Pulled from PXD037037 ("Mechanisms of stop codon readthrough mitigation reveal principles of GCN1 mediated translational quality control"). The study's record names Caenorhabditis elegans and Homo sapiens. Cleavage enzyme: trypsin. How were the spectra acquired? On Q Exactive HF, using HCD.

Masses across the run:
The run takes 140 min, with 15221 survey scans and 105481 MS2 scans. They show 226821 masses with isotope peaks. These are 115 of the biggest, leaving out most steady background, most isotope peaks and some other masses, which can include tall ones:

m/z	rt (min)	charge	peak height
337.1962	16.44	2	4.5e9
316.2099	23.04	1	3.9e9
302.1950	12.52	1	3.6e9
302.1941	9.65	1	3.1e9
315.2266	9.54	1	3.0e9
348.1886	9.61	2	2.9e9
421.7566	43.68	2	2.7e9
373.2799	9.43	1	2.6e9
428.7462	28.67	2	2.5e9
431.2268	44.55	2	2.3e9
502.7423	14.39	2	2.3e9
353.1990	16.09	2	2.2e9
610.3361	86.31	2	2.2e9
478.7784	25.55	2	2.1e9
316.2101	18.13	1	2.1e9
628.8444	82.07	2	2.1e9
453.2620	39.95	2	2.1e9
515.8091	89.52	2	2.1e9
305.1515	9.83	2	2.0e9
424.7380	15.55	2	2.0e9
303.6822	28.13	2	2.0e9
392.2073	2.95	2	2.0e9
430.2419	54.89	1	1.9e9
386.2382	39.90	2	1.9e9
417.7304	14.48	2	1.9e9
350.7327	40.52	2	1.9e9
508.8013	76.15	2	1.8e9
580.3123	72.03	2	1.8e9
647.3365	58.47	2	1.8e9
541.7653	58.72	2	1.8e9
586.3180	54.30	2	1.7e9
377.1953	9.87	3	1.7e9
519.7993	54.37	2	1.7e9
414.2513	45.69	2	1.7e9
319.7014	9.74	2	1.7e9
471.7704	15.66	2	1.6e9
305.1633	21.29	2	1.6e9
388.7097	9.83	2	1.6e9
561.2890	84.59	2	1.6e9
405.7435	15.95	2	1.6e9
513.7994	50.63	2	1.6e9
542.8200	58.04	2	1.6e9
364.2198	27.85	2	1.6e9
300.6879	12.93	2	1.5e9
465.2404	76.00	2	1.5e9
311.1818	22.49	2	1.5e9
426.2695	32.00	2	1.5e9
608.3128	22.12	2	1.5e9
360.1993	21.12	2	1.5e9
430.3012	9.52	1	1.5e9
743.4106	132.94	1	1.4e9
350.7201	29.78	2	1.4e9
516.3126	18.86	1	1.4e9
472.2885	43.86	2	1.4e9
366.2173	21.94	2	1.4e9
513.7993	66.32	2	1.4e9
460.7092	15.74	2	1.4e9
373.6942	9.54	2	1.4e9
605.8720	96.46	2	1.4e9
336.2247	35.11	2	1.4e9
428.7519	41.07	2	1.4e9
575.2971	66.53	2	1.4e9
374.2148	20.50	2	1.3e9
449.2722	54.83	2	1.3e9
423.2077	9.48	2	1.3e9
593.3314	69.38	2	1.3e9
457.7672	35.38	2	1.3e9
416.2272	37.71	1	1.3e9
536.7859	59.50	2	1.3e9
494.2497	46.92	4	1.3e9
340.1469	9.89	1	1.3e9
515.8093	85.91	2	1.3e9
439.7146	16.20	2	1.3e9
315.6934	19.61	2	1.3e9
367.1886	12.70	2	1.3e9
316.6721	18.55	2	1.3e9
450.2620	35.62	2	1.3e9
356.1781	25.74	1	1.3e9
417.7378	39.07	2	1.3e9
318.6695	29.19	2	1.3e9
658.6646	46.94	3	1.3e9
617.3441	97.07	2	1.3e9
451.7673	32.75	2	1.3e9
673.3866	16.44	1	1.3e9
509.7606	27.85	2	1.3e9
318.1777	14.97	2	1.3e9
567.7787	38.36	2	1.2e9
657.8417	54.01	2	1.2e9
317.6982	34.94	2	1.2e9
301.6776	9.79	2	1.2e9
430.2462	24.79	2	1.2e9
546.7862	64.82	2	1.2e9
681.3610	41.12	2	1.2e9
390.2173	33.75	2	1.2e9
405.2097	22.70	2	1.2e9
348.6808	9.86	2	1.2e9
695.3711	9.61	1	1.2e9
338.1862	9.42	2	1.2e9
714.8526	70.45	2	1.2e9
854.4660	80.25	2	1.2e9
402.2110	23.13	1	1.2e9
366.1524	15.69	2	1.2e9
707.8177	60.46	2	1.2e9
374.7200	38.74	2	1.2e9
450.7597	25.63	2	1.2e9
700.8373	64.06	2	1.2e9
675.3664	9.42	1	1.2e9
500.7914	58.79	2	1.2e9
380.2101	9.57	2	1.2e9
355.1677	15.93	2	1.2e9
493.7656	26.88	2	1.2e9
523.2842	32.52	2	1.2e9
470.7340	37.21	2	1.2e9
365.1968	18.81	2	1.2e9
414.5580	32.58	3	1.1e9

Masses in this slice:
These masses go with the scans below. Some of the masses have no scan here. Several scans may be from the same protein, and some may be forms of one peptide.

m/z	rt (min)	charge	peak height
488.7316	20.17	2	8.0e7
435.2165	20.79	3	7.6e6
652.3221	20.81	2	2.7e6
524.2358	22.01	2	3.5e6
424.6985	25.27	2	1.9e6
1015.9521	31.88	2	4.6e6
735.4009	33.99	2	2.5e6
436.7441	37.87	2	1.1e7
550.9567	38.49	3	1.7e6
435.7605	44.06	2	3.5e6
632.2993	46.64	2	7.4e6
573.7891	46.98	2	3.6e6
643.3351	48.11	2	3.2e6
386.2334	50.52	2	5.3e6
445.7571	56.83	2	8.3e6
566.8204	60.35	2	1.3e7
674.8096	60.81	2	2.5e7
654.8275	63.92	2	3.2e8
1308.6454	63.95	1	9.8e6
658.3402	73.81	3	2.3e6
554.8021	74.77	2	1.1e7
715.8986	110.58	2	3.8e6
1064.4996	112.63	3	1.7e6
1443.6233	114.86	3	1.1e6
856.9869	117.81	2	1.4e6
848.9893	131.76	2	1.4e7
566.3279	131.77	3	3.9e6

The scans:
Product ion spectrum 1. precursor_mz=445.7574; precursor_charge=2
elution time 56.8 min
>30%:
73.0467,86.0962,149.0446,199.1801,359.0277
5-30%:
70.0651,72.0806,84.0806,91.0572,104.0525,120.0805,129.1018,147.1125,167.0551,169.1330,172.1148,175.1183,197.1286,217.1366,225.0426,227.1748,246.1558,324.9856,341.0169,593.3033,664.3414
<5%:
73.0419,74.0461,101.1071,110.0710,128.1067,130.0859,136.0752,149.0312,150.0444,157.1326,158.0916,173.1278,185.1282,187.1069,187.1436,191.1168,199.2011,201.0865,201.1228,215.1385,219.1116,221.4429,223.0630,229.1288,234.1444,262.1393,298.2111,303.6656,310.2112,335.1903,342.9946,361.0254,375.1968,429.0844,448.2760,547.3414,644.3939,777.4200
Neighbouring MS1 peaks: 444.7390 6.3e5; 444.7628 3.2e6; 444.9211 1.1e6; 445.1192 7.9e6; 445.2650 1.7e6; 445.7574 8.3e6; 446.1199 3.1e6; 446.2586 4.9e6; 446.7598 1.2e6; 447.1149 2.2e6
Possible sequences: {"LLAFAEAR": "99%"}
Assignments:
86.0962 immonium L/I
199.1801 a2
664.3414 y6
227.1748 b2
246.1558 y2
175.1183 y1
593.3033 y5
120.0805 immonium F
298.2111 b3
229.1288 y2-NH3
777.4200 y7
375.1968 y3
158.0916 y1-NH3

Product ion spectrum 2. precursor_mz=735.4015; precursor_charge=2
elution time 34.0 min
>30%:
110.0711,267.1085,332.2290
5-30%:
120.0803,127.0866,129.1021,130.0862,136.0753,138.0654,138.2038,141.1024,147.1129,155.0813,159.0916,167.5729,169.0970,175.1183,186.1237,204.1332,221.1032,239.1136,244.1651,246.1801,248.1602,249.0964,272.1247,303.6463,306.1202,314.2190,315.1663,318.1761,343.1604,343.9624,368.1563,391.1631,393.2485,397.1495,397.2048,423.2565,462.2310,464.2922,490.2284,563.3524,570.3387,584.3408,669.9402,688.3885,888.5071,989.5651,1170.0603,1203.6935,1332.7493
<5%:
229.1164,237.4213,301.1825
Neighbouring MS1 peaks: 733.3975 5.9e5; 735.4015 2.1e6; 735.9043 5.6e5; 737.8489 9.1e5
Possible sequences: {"HETLTSLNLEK(+57.02)K": "75%"}
Assignments:
110.0711 immonium H
267.1085 b2
332.2290 y2
239.1136 a2
249.0964 b2-H2O
147.1129 y1
1203.6935 y10
129.1021 y1-H2O
130.0862 y1-NH3
368.1563 b3
989.5651 y8
888.5071 y7
315.1663 int(EK(+57.02))
314.2190 y2-H2O

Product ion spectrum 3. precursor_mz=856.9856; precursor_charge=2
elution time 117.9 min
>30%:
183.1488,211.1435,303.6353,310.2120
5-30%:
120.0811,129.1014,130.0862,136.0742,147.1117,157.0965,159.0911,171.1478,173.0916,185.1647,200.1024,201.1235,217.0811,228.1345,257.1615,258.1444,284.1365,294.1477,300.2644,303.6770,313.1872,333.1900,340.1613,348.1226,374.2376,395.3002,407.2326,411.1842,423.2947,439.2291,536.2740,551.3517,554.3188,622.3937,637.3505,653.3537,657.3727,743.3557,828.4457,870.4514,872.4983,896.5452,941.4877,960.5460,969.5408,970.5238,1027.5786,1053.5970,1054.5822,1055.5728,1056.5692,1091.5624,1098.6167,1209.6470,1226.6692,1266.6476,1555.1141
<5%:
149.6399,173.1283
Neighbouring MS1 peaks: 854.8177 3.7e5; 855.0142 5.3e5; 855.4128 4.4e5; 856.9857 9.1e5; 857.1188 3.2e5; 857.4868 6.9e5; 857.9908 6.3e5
Possible sequences: {"PLVIQAMPTLIELM(+15.99)K": "99%"}
Assignments:
211.1435 b2
310.2120 b3
183.1488 a2
129.1014 y1-H2O
896.5452 y8-CH4SO
536.2740 y4
147.1117 y1
960.5460 y8
1027.5786 y9-CH4SO
554.3188 int(PTLIE)
622.3937 b6
407.2326 y3
423.2947 b4
130.0862 y1-NH3
395.3002 a4
313.1872 int(IQA)
1098.6167 y10-CH4SO
294.1477 y2
551.3517 b5

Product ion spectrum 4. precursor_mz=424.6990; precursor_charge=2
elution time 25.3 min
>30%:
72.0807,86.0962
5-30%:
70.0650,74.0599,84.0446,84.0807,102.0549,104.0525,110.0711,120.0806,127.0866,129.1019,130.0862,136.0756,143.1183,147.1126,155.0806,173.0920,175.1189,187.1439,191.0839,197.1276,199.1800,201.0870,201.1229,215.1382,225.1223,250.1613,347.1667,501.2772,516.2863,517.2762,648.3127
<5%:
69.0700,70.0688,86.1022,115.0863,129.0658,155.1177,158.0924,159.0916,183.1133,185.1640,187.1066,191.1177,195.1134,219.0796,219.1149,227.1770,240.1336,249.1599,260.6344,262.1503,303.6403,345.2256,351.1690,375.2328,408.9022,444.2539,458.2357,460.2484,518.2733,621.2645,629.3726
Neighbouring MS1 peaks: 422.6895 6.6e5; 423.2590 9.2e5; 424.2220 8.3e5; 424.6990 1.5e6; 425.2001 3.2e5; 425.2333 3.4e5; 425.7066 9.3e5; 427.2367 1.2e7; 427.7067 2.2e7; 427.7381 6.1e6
Possible sequences: {"AEMGLGDR": "98%"}
Assignments:
86.0962 immonium L/I
175.1189 y1
173.0920 a2
201.0870 b2
104.0525 immonium M
517.2762 y5
102.0549 immonium E
648.3127 y6
84.0446 immonium E-H2O
347.1667 y3
158.0924 y1-NH3
460.2484 y4

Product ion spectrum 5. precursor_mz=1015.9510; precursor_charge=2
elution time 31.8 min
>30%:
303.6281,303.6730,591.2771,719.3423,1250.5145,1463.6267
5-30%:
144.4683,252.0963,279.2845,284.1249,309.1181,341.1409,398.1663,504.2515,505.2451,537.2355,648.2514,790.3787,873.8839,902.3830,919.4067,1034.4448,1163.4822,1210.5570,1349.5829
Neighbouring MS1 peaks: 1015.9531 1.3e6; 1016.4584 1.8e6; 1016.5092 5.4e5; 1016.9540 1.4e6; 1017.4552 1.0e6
Possible sequences: {"LNGPGENVSEDEAQSSNQR": "99%"}
Assignments:
1250.5145 y11
1463.6267 y13
591.2771 y5
719.3423 y6
1349.5829 y12
1034.4448 y9
919.4067 y8
873.8839 y16++
790.3787 y7
1163.4822 y10
902.3830 y17++
341.1409 int(GPGE)
504.2515 y4
398.1663 int(PGEN)

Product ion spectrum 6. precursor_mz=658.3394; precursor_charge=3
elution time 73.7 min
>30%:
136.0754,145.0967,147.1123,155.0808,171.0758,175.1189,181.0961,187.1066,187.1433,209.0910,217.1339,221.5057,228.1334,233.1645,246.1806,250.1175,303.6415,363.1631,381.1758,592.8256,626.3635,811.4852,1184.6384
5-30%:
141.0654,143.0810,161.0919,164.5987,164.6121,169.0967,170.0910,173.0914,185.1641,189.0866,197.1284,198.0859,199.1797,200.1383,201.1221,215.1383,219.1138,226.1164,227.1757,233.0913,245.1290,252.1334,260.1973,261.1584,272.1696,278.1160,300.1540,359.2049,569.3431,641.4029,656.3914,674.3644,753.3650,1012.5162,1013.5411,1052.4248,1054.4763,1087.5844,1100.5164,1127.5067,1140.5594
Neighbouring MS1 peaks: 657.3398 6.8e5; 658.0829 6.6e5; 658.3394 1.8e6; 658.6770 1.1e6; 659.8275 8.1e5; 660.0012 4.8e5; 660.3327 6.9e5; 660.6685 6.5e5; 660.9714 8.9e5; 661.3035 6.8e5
Possible sequences: {"EPATINYPFEK(+57.02)GPLSPR": "75%"}
Assignments:
175.1189 y1
136.0754 immonium Y
1184.6384 y10
626.3635 y6
592.8256 y10++
381.1758 b4-H2O
209.0910 b2-H2O
811.4852 y7
228.1334 y4-NH3++
272.1696 y2
569.3431 y5
1087.5844 y9
359.2049 y3
674.3644 y11++

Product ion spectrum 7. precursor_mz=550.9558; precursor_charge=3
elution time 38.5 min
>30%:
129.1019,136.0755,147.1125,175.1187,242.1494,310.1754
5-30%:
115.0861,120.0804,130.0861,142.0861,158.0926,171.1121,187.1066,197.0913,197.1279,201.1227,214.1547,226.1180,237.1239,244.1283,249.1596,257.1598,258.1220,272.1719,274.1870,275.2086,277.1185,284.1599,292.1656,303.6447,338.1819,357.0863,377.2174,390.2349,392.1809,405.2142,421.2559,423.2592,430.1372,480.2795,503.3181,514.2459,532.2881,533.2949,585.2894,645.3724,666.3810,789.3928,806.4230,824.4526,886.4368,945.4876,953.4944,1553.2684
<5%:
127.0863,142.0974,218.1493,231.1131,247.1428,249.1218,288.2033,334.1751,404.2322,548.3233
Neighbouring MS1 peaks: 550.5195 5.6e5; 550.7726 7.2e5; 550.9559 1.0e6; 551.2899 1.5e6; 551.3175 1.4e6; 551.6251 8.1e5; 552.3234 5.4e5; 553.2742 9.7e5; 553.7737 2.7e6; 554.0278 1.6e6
Possible sequences: {"TPK(+58.01)EAIEGTYIDKK": "70%"}
Assignments:
136.0755 immonium Y
129.1019 y1-H2O
147.1125 y1
130.0861 y1-NH3
275.2086 y2
187.1066 y3-NH3++
585.2894 b5
390.2349 y3
666.3810 y5
503.3181 y4
171.1121 a2
824.4526 y7
514.2459 b4
392.1809 int(YID)
953.4944 y8

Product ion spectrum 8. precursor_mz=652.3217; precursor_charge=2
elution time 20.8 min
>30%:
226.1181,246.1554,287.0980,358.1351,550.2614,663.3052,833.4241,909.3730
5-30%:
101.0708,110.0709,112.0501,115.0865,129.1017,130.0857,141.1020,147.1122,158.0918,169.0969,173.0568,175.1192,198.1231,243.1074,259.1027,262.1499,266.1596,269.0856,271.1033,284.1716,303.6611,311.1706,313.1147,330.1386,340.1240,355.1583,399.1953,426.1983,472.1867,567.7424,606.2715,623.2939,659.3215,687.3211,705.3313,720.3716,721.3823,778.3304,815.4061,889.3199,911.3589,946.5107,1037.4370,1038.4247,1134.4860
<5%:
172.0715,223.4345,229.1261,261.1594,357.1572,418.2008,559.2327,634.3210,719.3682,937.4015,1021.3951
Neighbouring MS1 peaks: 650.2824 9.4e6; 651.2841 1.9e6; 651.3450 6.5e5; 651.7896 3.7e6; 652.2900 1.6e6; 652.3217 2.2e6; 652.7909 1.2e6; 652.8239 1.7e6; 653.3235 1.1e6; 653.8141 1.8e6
Possible sequences: {"DGNAIPLSHDHK": "99%"}
Assignments:
833.4241 y7
358.1351 b4
287.0980 b3
550.2614 b6-H2O
330.1386 a4
815.4061 y7-H2O
284.1716 y2
110.0709 immonium H
623.2939 y5
129.1017 y1-H2O
687.3211 int(PLSHDH)
340.1240 b4-H2O
147.1122 y1
173.0568 b2
266.1596 y2-H2O
269.0856 b3-H2O
946.5107 y8
259.1027 a3
399.1953 y3
243.1074 int(GNA)
130.0857 y1-NH3

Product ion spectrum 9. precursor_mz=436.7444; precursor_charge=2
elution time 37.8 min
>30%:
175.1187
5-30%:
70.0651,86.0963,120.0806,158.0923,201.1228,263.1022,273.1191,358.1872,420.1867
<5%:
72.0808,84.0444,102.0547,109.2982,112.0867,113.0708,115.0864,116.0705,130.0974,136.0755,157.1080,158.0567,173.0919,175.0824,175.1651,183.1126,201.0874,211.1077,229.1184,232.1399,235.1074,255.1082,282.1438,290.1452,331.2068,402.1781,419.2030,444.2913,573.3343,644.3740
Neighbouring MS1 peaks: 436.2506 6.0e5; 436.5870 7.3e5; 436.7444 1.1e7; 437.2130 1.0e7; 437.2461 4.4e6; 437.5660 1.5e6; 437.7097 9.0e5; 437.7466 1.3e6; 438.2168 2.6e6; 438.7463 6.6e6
Possible sequences: {"EVAELVGR": "99%"}
Assignments:
175.1187 y1
158.0923 y1-NH3
201.1228 a2
86.0963 immonium L/I
444.2913 y4
201.0874 int(AE)
232.1399 y2
72.0808 immonium V
102.0547 a1
331.2068 y3
112.0867 immonium R-NH3
644.3740 y6
173.0919 int(AE-CO)
157.1080 y1-H2O
573.3343 y5
229.1184 b2
282.1438 b3-H2O
84.0444 immonium E-H2O
211.1077 b2-H2O

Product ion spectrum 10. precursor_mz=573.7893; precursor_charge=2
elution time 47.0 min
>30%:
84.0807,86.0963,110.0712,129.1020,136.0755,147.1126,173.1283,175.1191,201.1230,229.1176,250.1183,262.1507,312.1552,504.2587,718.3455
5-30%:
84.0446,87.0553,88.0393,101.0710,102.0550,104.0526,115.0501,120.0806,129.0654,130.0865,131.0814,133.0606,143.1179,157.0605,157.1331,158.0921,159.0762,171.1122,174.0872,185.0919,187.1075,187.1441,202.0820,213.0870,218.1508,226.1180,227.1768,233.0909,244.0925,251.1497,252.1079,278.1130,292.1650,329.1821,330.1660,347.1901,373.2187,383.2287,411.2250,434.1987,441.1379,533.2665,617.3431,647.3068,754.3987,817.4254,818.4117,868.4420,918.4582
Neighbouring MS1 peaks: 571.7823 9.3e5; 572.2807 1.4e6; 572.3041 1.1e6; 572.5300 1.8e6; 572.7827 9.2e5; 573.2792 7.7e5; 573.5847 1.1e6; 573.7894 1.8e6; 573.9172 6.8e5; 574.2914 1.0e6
Possible sequences: {"DLTVANVGDSR": "99%"}
Assignments:
201.1230 a2
86.0963 immonium L/I
262.1507 y2
718.3455 y7
312.1552 b3-H2O
175.1191 y1
229.1176 b2
87.0553 immonium N
88.0393 a1
647.3068 y6
918.4582 y9
434.1987 y4
330.1660 b3
411.2250 b4-H2O
533.2665 y5
158.0921 y1-NH3

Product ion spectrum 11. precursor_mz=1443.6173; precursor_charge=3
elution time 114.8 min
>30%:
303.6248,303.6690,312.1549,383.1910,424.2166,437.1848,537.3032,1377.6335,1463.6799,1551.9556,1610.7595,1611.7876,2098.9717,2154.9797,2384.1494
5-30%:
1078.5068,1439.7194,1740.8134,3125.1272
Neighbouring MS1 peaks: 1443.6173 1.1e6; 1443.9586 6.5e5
Possible sequences: {"C(+57.02)IYC(+57.02)GFC(+57.02)QEAC(+57.02)PVDAIVEGPN(+0.98)FEFSTETHEELLYNK at M+1": "40%", "C(+57.02)IYC(+57.02)GFC(+57.02)QEAC(+57.02)PVDAIVEGPNFEFSTETHEELLYNK at M+2": "10%", "C(+57.02)IYC(+57.02)GFC(+57.02)Q(+0.98)EAC(+57.02)PVDAIVEGPNFEFSTETHEELLYNK at M+1": "10%"}
A deamidated peptide is hard to tell from a heavier isotope of the unmodified one.
Assignments for the first candidate:
1463.6799 y12
383.1910 int(PVDA)
312.1549 int(PVD)
1610.7595 y13
437.1848 b3
424.2166 y3
2098.9717 y17
537.3032 y4
1078.5068 y18++

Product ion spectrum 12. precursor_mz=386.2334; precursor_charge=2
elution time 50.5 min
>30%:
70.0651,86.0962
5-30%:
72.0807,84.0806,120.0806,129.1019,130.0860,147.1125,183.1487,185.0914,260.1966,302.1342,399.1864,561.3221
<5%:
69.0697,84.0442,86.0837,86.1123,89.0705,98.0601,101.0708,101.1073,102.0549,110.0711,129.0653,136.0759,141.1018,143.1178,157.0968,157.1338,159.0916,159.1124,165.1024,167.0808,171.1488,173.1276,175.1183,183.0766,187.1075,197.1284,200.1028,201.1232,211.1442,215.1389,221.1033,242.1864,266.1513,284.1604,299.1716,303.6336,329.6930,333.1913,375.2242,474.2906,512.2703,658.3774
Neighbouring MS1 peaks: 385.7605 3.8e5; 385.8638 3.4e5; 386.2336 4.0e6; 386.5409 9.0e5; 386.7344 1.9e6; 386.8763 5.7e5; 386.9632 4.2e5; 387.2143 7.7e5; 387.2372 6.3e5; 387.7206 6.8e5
Possible sequences: {"LPSVDLK": "99%"}
Assignments:
86.0962 immonium L/I
70.0651 immonium P
260.1966 y2
399.1864 int(PSVD)
147.1125 y1
129.1019 y1-H2O
72.0807 immonium V
84.0806 immonium K-NH3
183.1487 a2
130.0860 y1-NH3
185.0914 int(PS)
561.3221 y5
302.1342 int(SVD)
211.1442 b2
242.1864 y2-H2O
157.0968 int(PS-CO)
375.2242 y3
266.1513 int(PSV-H2O)
658.3774 y6
474.2906 y4
284.1604 int(PSV)
512.2703 b5
187.1075 int(SV)
167.0808 int(PS-H2O)
159.1124 int(SV-CO)
101.1073 immonium K
329.6930 y6++

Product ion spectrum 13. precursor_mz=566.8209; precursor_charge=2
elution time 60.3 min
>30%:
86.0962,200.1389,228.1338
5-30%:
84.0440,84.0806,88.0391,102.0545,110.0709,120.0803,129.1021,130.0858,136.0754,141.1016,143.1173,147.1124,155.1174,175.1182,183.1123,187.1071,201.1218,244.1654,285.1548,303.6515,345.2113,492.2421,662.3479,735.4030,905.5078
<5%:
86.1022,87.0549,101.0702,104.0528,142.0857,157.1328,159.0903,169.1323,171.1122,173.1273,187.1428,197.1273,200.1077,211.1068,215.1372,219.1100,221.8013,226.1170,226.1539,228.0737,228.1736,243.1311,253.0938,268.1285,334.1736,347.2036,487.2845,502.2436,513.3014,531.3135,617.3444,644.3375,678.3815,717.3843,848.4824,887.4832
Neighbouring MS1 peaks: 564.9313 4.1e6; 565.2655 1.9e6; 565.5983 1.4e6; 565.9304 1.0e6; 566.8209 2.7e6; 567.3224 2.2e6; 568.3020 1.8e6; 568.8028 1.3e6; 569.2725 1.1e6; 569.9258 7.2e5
Possible sequences: {"NIGLGFK(+58.01)TPK": "75%"}
Assignments:
200.1389 a2
86.0962 immonium L/I
228.1338 b2
905.5078 y8
285.1548 b3
244.1654 y2
120.0803 immonium F
147.1124 y1
129.1021 y1-H2O
84.0806 immonium K-NH3
735.4030 y6
143.1173 int(IG-CO)
130.0858 y1-NH3
345.2113 y3
492.2421 int(GFK(+58.01)T)
87.0549 a1
211.1068 b2-NH3
226.1539 y2-H2O
171.1122 int(IG)
531.3135 y4
334.1736 int(FK(+58.01))
678.3815 y5
268.1285 b3-NH3
513.3014 y4-H2O
848.4824 y7

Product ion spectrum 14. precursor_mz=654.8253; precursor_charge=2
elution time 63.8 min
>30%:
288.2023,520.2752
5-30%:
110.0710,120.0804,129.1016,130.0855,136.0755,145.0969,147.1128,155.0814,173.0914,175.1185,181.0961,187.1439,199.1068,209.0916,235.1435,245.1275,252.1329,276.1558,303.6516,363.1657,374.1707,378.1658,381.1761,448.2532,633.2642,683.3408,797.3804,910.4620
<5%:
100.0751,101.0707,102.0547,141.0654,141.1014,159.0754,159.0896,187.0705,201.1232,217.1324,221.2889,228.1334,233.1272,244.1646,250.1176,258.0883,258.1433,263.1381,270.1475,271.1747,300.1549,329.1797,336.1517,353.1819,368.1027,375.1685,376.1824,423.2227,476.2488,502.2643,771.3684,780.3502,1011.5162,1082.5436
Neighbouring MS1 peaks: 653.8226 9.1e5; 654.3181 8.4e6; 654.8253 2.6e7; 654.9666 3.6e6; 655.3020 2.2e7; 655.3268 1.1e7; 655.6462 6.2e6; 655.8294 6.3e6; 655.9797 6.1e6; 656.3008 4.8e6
Possible sequences: {"EPATINYPFEK": "99%"}
Assignments:
520.2752 y4
136.0755 immonium Y
797.3804 y6
381.1761 b4-H2O
209.0916 b2-H2O
374.1707 int(PFE)
683.3408 y5
147.1128 y1
910.4620 y7
276.1558 y2
130.0855 y1-NH3
129.1016 y1-H2O
120.0804 immonium F
199.1068 a2
258.1433 y2-H2O
780.3502 y6-NH3
1082.5436 y9
375.1685 int(NYP)
423.2227 y3
502.2643 y4-H2O
329.1797 int(TIN)
102.0547 a1
1011.5162 y8
771.3684 b7-H2O
270.1475 a3

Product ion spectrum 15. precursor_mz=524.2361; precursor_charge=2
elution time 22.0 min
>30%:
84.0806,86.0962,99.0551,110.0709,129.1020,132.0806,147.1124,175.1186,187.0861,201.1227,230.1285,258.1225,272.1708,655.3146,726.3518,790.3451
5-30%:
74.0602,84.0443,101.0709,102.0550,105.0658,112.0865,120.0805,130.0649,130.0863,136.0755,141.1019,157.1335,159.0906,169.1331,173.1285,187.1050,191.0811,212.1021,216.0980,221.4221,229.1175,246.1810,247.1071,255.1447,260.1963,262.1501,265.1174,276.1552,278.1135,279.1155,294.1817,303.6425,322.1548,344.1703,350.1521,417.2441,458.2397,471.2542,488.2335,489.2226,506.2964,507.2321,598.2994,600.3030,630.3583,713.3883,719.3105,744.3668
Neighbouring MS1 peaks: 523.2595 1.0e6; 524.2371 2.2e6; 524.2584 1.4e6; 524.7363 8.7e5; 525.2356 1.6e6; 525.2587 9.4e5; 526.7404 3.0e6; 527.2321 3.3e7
Possible sequences: {"AWAGGM(+15.99)GEPR": "99%"}
Assignments:
726.3518 y8-CH4SO
175.1186 y1
258.1225 b2
230.1285 a2
272.1708 y2
790.3451 y8
655.3146 y7-CH4SO
719.3105 y7
159.0906 immonium W
255.1447 y2-NH3
102.0550 immonium E
112.0865 immonium R-NH3
84.0443 immonium E-H2O

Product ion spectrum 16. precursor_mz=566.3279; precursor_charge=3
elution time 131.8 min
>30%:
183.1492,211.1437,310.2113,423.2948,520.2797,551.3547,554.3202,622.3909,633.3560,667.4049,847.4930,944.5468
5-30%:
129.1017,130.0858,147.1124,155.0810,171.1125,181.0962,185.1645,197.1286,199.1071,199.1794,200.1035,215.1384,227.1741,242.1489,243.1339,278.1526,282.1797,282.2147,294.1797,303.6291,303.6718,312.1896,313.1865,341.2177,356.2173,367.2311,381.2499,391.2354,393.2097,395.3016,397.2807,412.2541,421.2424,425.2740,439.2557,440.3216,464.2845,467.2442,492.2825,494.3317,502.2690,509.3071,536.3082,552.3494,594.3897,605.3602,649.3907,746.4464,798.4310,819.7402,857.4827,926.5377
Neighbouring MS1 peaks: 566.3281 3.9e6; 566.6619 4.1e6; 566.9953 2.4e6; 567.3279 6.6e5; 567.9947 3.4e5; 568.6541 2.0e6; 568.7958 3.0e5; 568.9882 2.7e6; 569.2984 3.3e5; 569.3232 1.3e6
Compared with scan 3, the neutral mass is about 15.99 Da lighter. Shared peaks include scan 3's b2, b3, b4, b5, b6 and y1. Shifted by that mass: scan 3's y2 to 278.1526, y3 to 391.2354, y4 to 520.2797, y8 to 944.5468.
Possible sequences: {"PLVIQAMPTLIELMK": "99%"}
Assignments:
310.2113 b3
211.1437 b2
944.5468 y8
622.3909 b6
551.3547 b5
183.1492 a2
423.2948 b4
554.3202 int(PTLIE)
847.4930 y7
633.3560 y5
667.4049 int(PTLIEL)
520.2797 y4
171.1125 int(PT-CO)
312.1896 int(PTL)
199.1071 int(PT)
356.2173 int(LIE)
147.1124 y1
313.1865 int(IQA)
294.1797 int(PTL-H2O)
746.4464 y6
181.0962 int(PT-H2O)
391.2354 y3
278.1526 y2
242.1489 int(IQ)
926.5377 y8-H2O
243.1339 int(IE)
395.3016 a4
130.0858 y1-NH3
129.1017 y1-H2O
199.1794 int(LI-CO)
605.3602 b6-NH3
425.2740 int(PTLI)
197.1286 int(TL-H2O)
341.2177 int(VIQ)
200.1035 int(QA)
412.2541 int(VIQA)
227.1741 int(LI)
215.1384 int(TL)
502.2690 y4-H2O
282.2147 a3

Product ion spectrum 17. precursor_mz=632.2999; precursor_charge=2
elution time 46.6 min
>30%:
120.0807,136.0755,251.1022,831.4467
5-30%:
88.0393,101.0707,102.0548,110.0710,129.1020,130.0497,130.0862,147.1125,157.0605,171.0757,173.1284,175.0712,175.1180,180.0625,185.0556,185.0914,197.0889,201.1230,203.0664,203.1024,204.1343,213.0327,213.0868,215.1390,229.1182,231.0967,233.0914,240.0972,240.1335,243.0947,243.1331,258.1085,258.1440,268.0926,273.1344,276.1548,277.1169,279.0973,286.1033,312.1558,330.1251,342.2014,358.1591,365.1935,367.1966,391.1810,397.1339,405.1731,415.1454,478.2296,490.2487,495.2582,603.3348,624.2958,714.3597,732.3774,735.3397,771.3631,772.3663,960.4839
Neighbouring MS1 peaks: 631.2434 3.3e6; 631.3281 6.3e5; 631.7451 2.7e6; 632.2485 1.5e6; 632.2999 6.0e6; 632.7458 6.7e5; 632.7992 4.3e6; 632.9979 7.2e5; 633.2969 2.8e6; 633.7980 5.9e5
Possible sequences: {"DSTEVEIVDEK": "99%"}
Assignments:
831.4467 y7
129.1020 y1-H2O
732.3774 y6
276.1548 y2
391.1810 y3
147.1125 y1
286.1033 b3-H2O
258.1440 y2-H2O
175.0712 a2
490.2487 y4
603.3348 y5
130.0862 y1-NH3
102.0548 immonium E
960.4839 y8
203.0664 b2
415.1454 b4-H2O
714.3597 y6-H2O
342.2014 int(VEI)
185.0556 b2-H2O
358.1591 int(EVE)
88.0393 a1

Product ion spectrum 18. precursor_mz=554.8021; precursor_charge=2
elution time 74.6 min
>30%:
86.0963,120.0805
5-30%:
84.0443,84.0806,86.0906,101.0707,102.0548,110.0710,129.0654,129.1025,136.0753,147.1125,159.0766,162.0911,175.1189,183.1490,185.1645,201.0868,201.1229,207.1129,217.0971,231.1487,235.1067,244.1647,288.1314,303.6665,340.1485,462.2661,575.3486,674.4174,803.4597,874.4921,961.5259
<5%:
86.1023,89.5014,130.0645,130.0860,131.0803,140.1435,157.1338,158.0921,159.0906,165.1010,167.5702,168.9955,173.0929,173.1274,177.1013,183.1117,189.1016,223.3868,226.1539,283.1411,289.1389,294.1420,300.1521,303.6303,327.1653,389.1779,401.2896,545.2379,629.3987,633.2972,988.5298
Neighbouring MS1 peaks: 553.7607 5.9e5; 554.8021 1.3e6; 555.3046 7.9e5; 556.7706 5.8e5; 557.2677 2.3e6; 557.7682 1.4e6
Possible sequences: {"FSAEVLSSLR": "99%"}
Assignments:
120.0805 immonium F
86.0963 immonium L/I
575.3486 y5
207.1129 a2
175.1189 y1
217.0971 b2-H2O
674.4174 y6
874.4921 y8
462.2661 y4
201.0868 int(AE)
235.1067 b2
201.1229 int(LS)
803.4597 y7
84.0443 immonium E-H2O
102.0548 immonium E
288.1314 b3-H2O
159.0766 int(SA)
961.5259 y9
183.1117 int(LS-H2O)
173.0929 int(AE-CO)
300.1521 int(AEV)
158.0921 y1-NH3
131.0803 int(SA-CO)
173.1274 int(LS-CO)

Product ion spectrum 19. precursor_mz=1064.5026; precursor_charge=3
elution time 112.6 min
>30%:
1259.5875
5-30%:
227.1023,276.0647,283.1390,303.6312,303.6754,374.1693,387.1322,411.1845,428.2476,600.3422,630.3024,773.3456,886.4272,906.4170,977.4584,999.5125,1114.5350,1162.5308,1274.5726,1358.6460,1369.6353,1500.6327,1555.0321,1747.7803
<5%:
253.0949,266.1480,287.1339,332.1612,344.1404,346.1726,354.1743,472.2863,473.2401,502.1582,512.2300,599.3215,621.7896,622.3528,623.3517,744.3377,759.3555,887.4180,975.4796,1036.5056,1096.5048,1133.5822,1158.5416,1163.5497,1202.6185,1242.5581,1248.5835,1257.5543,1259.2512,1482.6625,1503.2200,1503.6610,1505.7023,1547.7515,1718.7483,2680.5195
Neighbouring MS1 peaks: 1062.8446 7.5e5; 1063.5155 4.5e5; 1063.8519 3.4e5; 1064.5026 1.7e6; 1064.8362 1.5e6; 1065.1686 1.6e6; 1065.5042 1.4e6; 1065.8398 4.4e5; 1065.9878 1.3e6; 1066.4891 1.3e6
Possible sequences: {"SVPPTDFSQLIDC(+57.02)PEFVPGQAFC(+57.02)SHTVR": "90%"}
Assignments:
1259.5875 y11
630.3024 y11++
374.1693 int(PEF)
977.4584 y8
906.4170 y7
1162.5308 y10
1358.6460 y12
411.1845 int(PPTD)
283.1390 int(PGQ)
387.1322 int(C(+57.02)PE)
502.1582 int(DC(+57.02)PE)
1242.5581 y11-NH3
621.7896 y11-NH3++
759.3555 y6
1505.7023 y13
599.3215 y5
1503.2200 y26++
354.1743 int(PGQA)
266.1480 b3-H2O
744.3377 b7
473.2401 int(PEFV)

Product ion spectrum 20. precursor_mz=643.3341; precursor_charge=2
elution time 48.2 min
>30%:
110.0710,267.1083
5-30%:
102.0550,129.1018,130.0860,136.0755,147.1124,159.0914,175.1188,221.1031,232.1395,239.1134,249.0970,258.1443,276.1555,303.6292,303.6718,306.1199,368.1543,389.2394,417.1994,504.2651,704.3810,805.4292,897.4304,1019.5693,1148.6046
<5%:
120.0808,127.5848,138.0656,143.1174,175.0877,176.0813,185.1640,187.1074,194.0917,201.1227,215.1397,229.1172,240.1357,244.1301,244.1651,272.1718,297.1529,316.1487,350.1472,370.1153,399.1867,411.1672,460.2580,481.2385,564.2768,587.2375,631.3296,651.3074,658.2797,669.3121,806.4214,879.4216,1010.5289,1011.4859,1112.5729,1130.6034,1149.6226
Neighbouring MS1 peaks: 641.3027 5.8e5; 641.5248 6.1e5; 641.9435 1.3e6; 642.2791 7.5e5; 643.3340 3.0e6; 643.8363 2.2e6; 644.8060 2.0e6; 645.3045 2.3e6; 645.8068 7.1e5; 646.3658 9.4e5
Possible sequences: {"HETLTSLN(+0.98)LEK": "99%"}
Assignments:
110.0710 immonium H
267.1083 b2
147.1124 y1
239.1134 a2
129.1018 y1-H2O
249.0970 b2-H2O
130.0860 y1-NH3
258.1443 y2-H2O
1019.5693 y9
897.4304 b8
389.2394 y3
276.1555 y2
805.4292 y7
102.0550 immonium E
504.2651 y4
1148.6046 y10
368.1543 b3
704.3810 y6
417.1994 int(TSLN(+0.98))
201.1227 int(SL)
215.1397 int(TL)
229.1172 int(LN(+0.98))
879.4216 b8-H2O
316.1487 int(SLN(+0.98))
651.3074 b6-H2O
350.1472 b3-H2O
564.2768 b5-H2O
669.3121 b6
481.2385 b4
1130.6034 y10-H2O

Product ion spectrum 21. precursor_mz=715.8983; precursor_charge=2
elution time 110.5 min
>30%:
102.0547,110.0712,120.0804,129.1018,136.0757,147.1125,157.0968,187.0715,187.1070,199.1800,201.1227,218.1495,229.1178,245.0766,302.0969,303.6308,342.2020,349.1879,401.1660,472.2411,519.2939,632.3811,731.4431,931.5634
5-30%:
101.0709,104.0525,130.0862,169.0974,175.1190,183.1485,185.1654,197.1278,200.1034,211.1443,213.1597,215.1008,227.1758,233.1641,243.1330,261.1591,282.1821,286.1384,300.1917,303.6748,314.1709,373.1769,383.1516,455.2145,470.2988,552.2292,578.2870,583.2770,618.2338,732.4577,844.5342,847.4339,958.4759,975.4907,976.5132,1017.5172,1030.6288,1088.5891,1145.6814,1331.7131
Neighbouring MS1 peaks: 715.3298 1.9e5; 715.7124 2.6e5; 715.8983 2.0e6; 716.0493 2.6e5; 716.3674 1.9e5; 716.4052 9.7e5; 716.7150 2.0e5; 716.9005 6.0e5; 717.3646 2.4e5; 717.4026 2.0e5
Possible sequences: {"VGEDVSLVLGIMAK": "99%"}
Assignments:
931.5634 y9
157.0968 b2
401.1660 b4
302.0969 int(GED)
201.1227 y2-NH3
129.1018 a2
349.1879 y3
519.2939 y5
632.3811 y6
147.1125 y1
187.1070 int(VS)
731.4431 y7
102.0547 immonium E
187.0715 int(GE)
245.0766 int(ED)
218.1495 y2
130.0862 y1-NH3
844.5342 y8
286.1384 b3
215.1008 int(DV)
300.1917 int(VSL)
1331.7131 y13
1030.6288 y10
185.1654 int(LV-CO)
104.0525 immonium M
383.1516 b4-H2O
213.1597 int(LV)
169.0974 int(VS-H2O)
282.1821 int(VSL-H2O)

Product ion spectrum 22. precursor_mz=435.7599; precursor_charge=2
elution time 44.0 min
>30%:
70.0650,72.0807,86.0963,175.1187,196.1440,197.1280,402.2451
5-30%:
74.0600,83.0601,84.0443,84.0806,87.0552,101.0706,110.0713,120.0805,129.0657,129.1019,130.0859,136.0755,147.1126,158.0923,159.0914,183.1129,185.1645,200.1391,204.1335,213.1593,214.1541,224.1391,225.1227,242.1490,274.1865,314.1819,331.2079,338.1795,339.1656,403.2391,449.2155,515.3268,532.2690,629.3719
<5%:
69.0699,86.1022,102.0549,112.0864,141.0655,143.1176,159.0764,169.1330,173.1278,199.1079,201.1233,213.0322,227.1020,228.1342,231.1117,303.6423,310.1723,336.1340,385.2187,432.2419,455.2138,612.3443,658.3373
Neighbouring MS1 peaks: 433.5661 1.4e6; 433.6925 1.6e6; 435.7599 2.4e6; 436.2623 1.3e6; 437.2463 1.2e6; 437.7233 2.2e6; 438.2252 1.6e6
Possible sequences: {"QLNLAGVR": "99%"}
Assignments:
86.0963 immonium L/I
72.0807 immonium V
175.1187 y1
402.2451 y4
339.1656 b3-NH3
331.2079 y3
214.1541 a2
629.3719 y6
84.0443 immonium Q-NH3
515.3268 y5
224.1391 b2-H2O
87.0552 immonium N
225.1227 b2-NH3
200.1391 int(LN-CO)
274.1865 y2
101.0706 a1
158.0923 y1-NH3
338.1795 b3-H2O
314.1819 y3-NH3
242.1490 b2
129.0657 int(AG)
228.1342 int(LN)
385.2187 y4-NH3
112.0864 immonium R-NH3
612.3443 y6-NH3

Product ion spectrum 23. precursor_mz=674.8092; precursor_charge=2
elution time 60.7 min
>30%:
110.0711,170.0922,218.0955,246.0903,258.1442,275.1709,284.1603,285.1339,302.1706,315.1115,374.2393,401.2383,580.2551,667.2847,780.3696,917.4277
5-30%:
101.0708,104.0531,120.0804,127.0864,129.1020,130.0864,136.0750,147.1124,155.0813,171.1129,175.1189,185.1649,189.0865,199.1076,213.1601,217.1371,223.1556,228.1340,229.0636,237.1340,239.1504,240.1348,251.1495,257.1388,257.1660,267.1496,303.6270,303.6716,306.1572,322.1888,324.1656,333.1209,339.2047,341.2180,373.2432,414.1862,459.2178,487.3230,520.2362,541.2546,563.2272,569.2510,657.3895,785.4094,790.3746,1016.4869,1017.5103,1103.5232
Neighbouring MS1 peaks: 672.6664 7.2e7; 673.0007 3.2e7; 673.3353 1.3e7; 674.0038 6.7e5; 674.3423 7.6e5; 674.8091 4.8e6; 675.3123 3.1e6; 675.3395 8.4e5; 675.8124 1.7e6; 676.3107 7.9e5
Possible sequences: no peptide assigned

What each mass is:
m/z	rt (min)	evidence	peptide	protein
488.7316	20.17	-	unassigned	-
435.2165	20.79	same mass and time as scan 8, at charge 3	DGNAIPLSHDHK	PPM1L
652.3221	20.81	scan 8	DGNAIPLSHDHK	PPM1L
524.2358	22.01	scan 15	AWAGGM(+15.99)GEPR	NAT14
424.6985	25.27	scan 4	AEMGLGDR	SLC20A1
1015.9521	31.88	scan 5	LNGPGENVSEDEAQSSNQR	LARP1B
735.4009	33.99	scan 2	HETLTSLNLEK(+57.02)K (uncertain)	FAM162A, if the peptide is right
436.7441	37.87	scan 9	EVAELVGR	NLRX1
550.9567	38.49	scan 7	TPK(+58.01)EAIEGTYIDKK (uncertain)	RPS11, if the peptide is right
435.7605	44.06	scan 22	QLNLAGVR	NLRX1
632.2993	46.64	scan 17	DSTEVEIVDEK	LARP1B
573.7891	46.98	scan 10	DLTVANVGDSR	PPM1L
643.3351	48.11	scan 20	HETLTSLN(+0.98)LEK	FAM162A
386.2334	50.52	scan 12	LPSVDLK	SLC20A1
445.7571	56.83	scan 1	LLAFAEAR	NAT14 (or a close relative)
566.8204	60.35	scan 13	NIGLGFK(+58.01)TPK (uncertain)	RPS11, if the peptide is right
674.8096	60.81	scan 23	unassigned	-
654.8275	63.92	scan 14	EPATINYPFEK	NDUFS8 (or a close relative)
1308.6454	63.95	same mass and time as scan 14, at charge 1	EPATINYPFEK	NDUFS8 (or a close relative)
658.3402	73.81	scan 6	EPATINYPFEK(+57.02)GPLSPR (uncertain)	NDUFS8, if the peptide is right
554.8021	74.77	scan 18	FSAEVLSSLR	NLRX1
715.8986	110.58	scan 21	VGEDVSLVLGIMAK	NLRX1
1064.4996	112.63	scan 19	SVPPTDFSQLIDC(+57.02)PEFVPGQAFC(+57.02)SHTVR	a variant or close relative of LARP1B
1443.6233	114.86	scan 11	C(+57.02)IYC(+57.02)GFC(+57.02)QEAC(+57.02)PVDAIVEGPN(+0.98)FEFSTETHEELLYNK at M+1 (only a guess)	NDUFS8, if the peptide is right
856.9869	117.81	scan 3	PLVIQAMPTLIELM(+15.99)K	KPNB1
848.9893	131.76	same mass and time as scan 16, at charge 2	PLVIQAMPTLIELMK	KPNB1
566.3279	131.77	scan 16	PLVIQAMPTLIELMK	KPNB1

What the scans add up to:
- Scans 1 and 15: 2 peptides of Probable N-acetyltransferase 14 (NAT14, Q8WUY8, Homo sapiens). These scans cover residues 143-150 and 153-162 of its 206 residues. 1 of the peptides could also come from a close relative.
- Scans 4 and 12: 2 peptides of Sodium-dependent phosphate transporter 1 (SLC20A1, Q8WUM9, Homo sapiens). These scans cover residues 333-339 and 486-493 of its 679 residues.
- Scans 5, 17 and 19: 3 peptides of La-related protein 1B (LARP1B, Q659C4, Homo sapiens) or of its close relatives.
- Scans 8 and 10: 2 peptides of Protein phosphatase 1L (PPM1L, Q5SGD2, Homo sapiens). These scans cover residues 204-214 and 221-232 of its 360 residues.
- Scans 9, 18, 21 and 22: 4 peptides of NLR family member X1 (NLRX1, Q86UT6, Homo sapiens). These scans cover residues 521-542 and 690-707 of its 975 residues.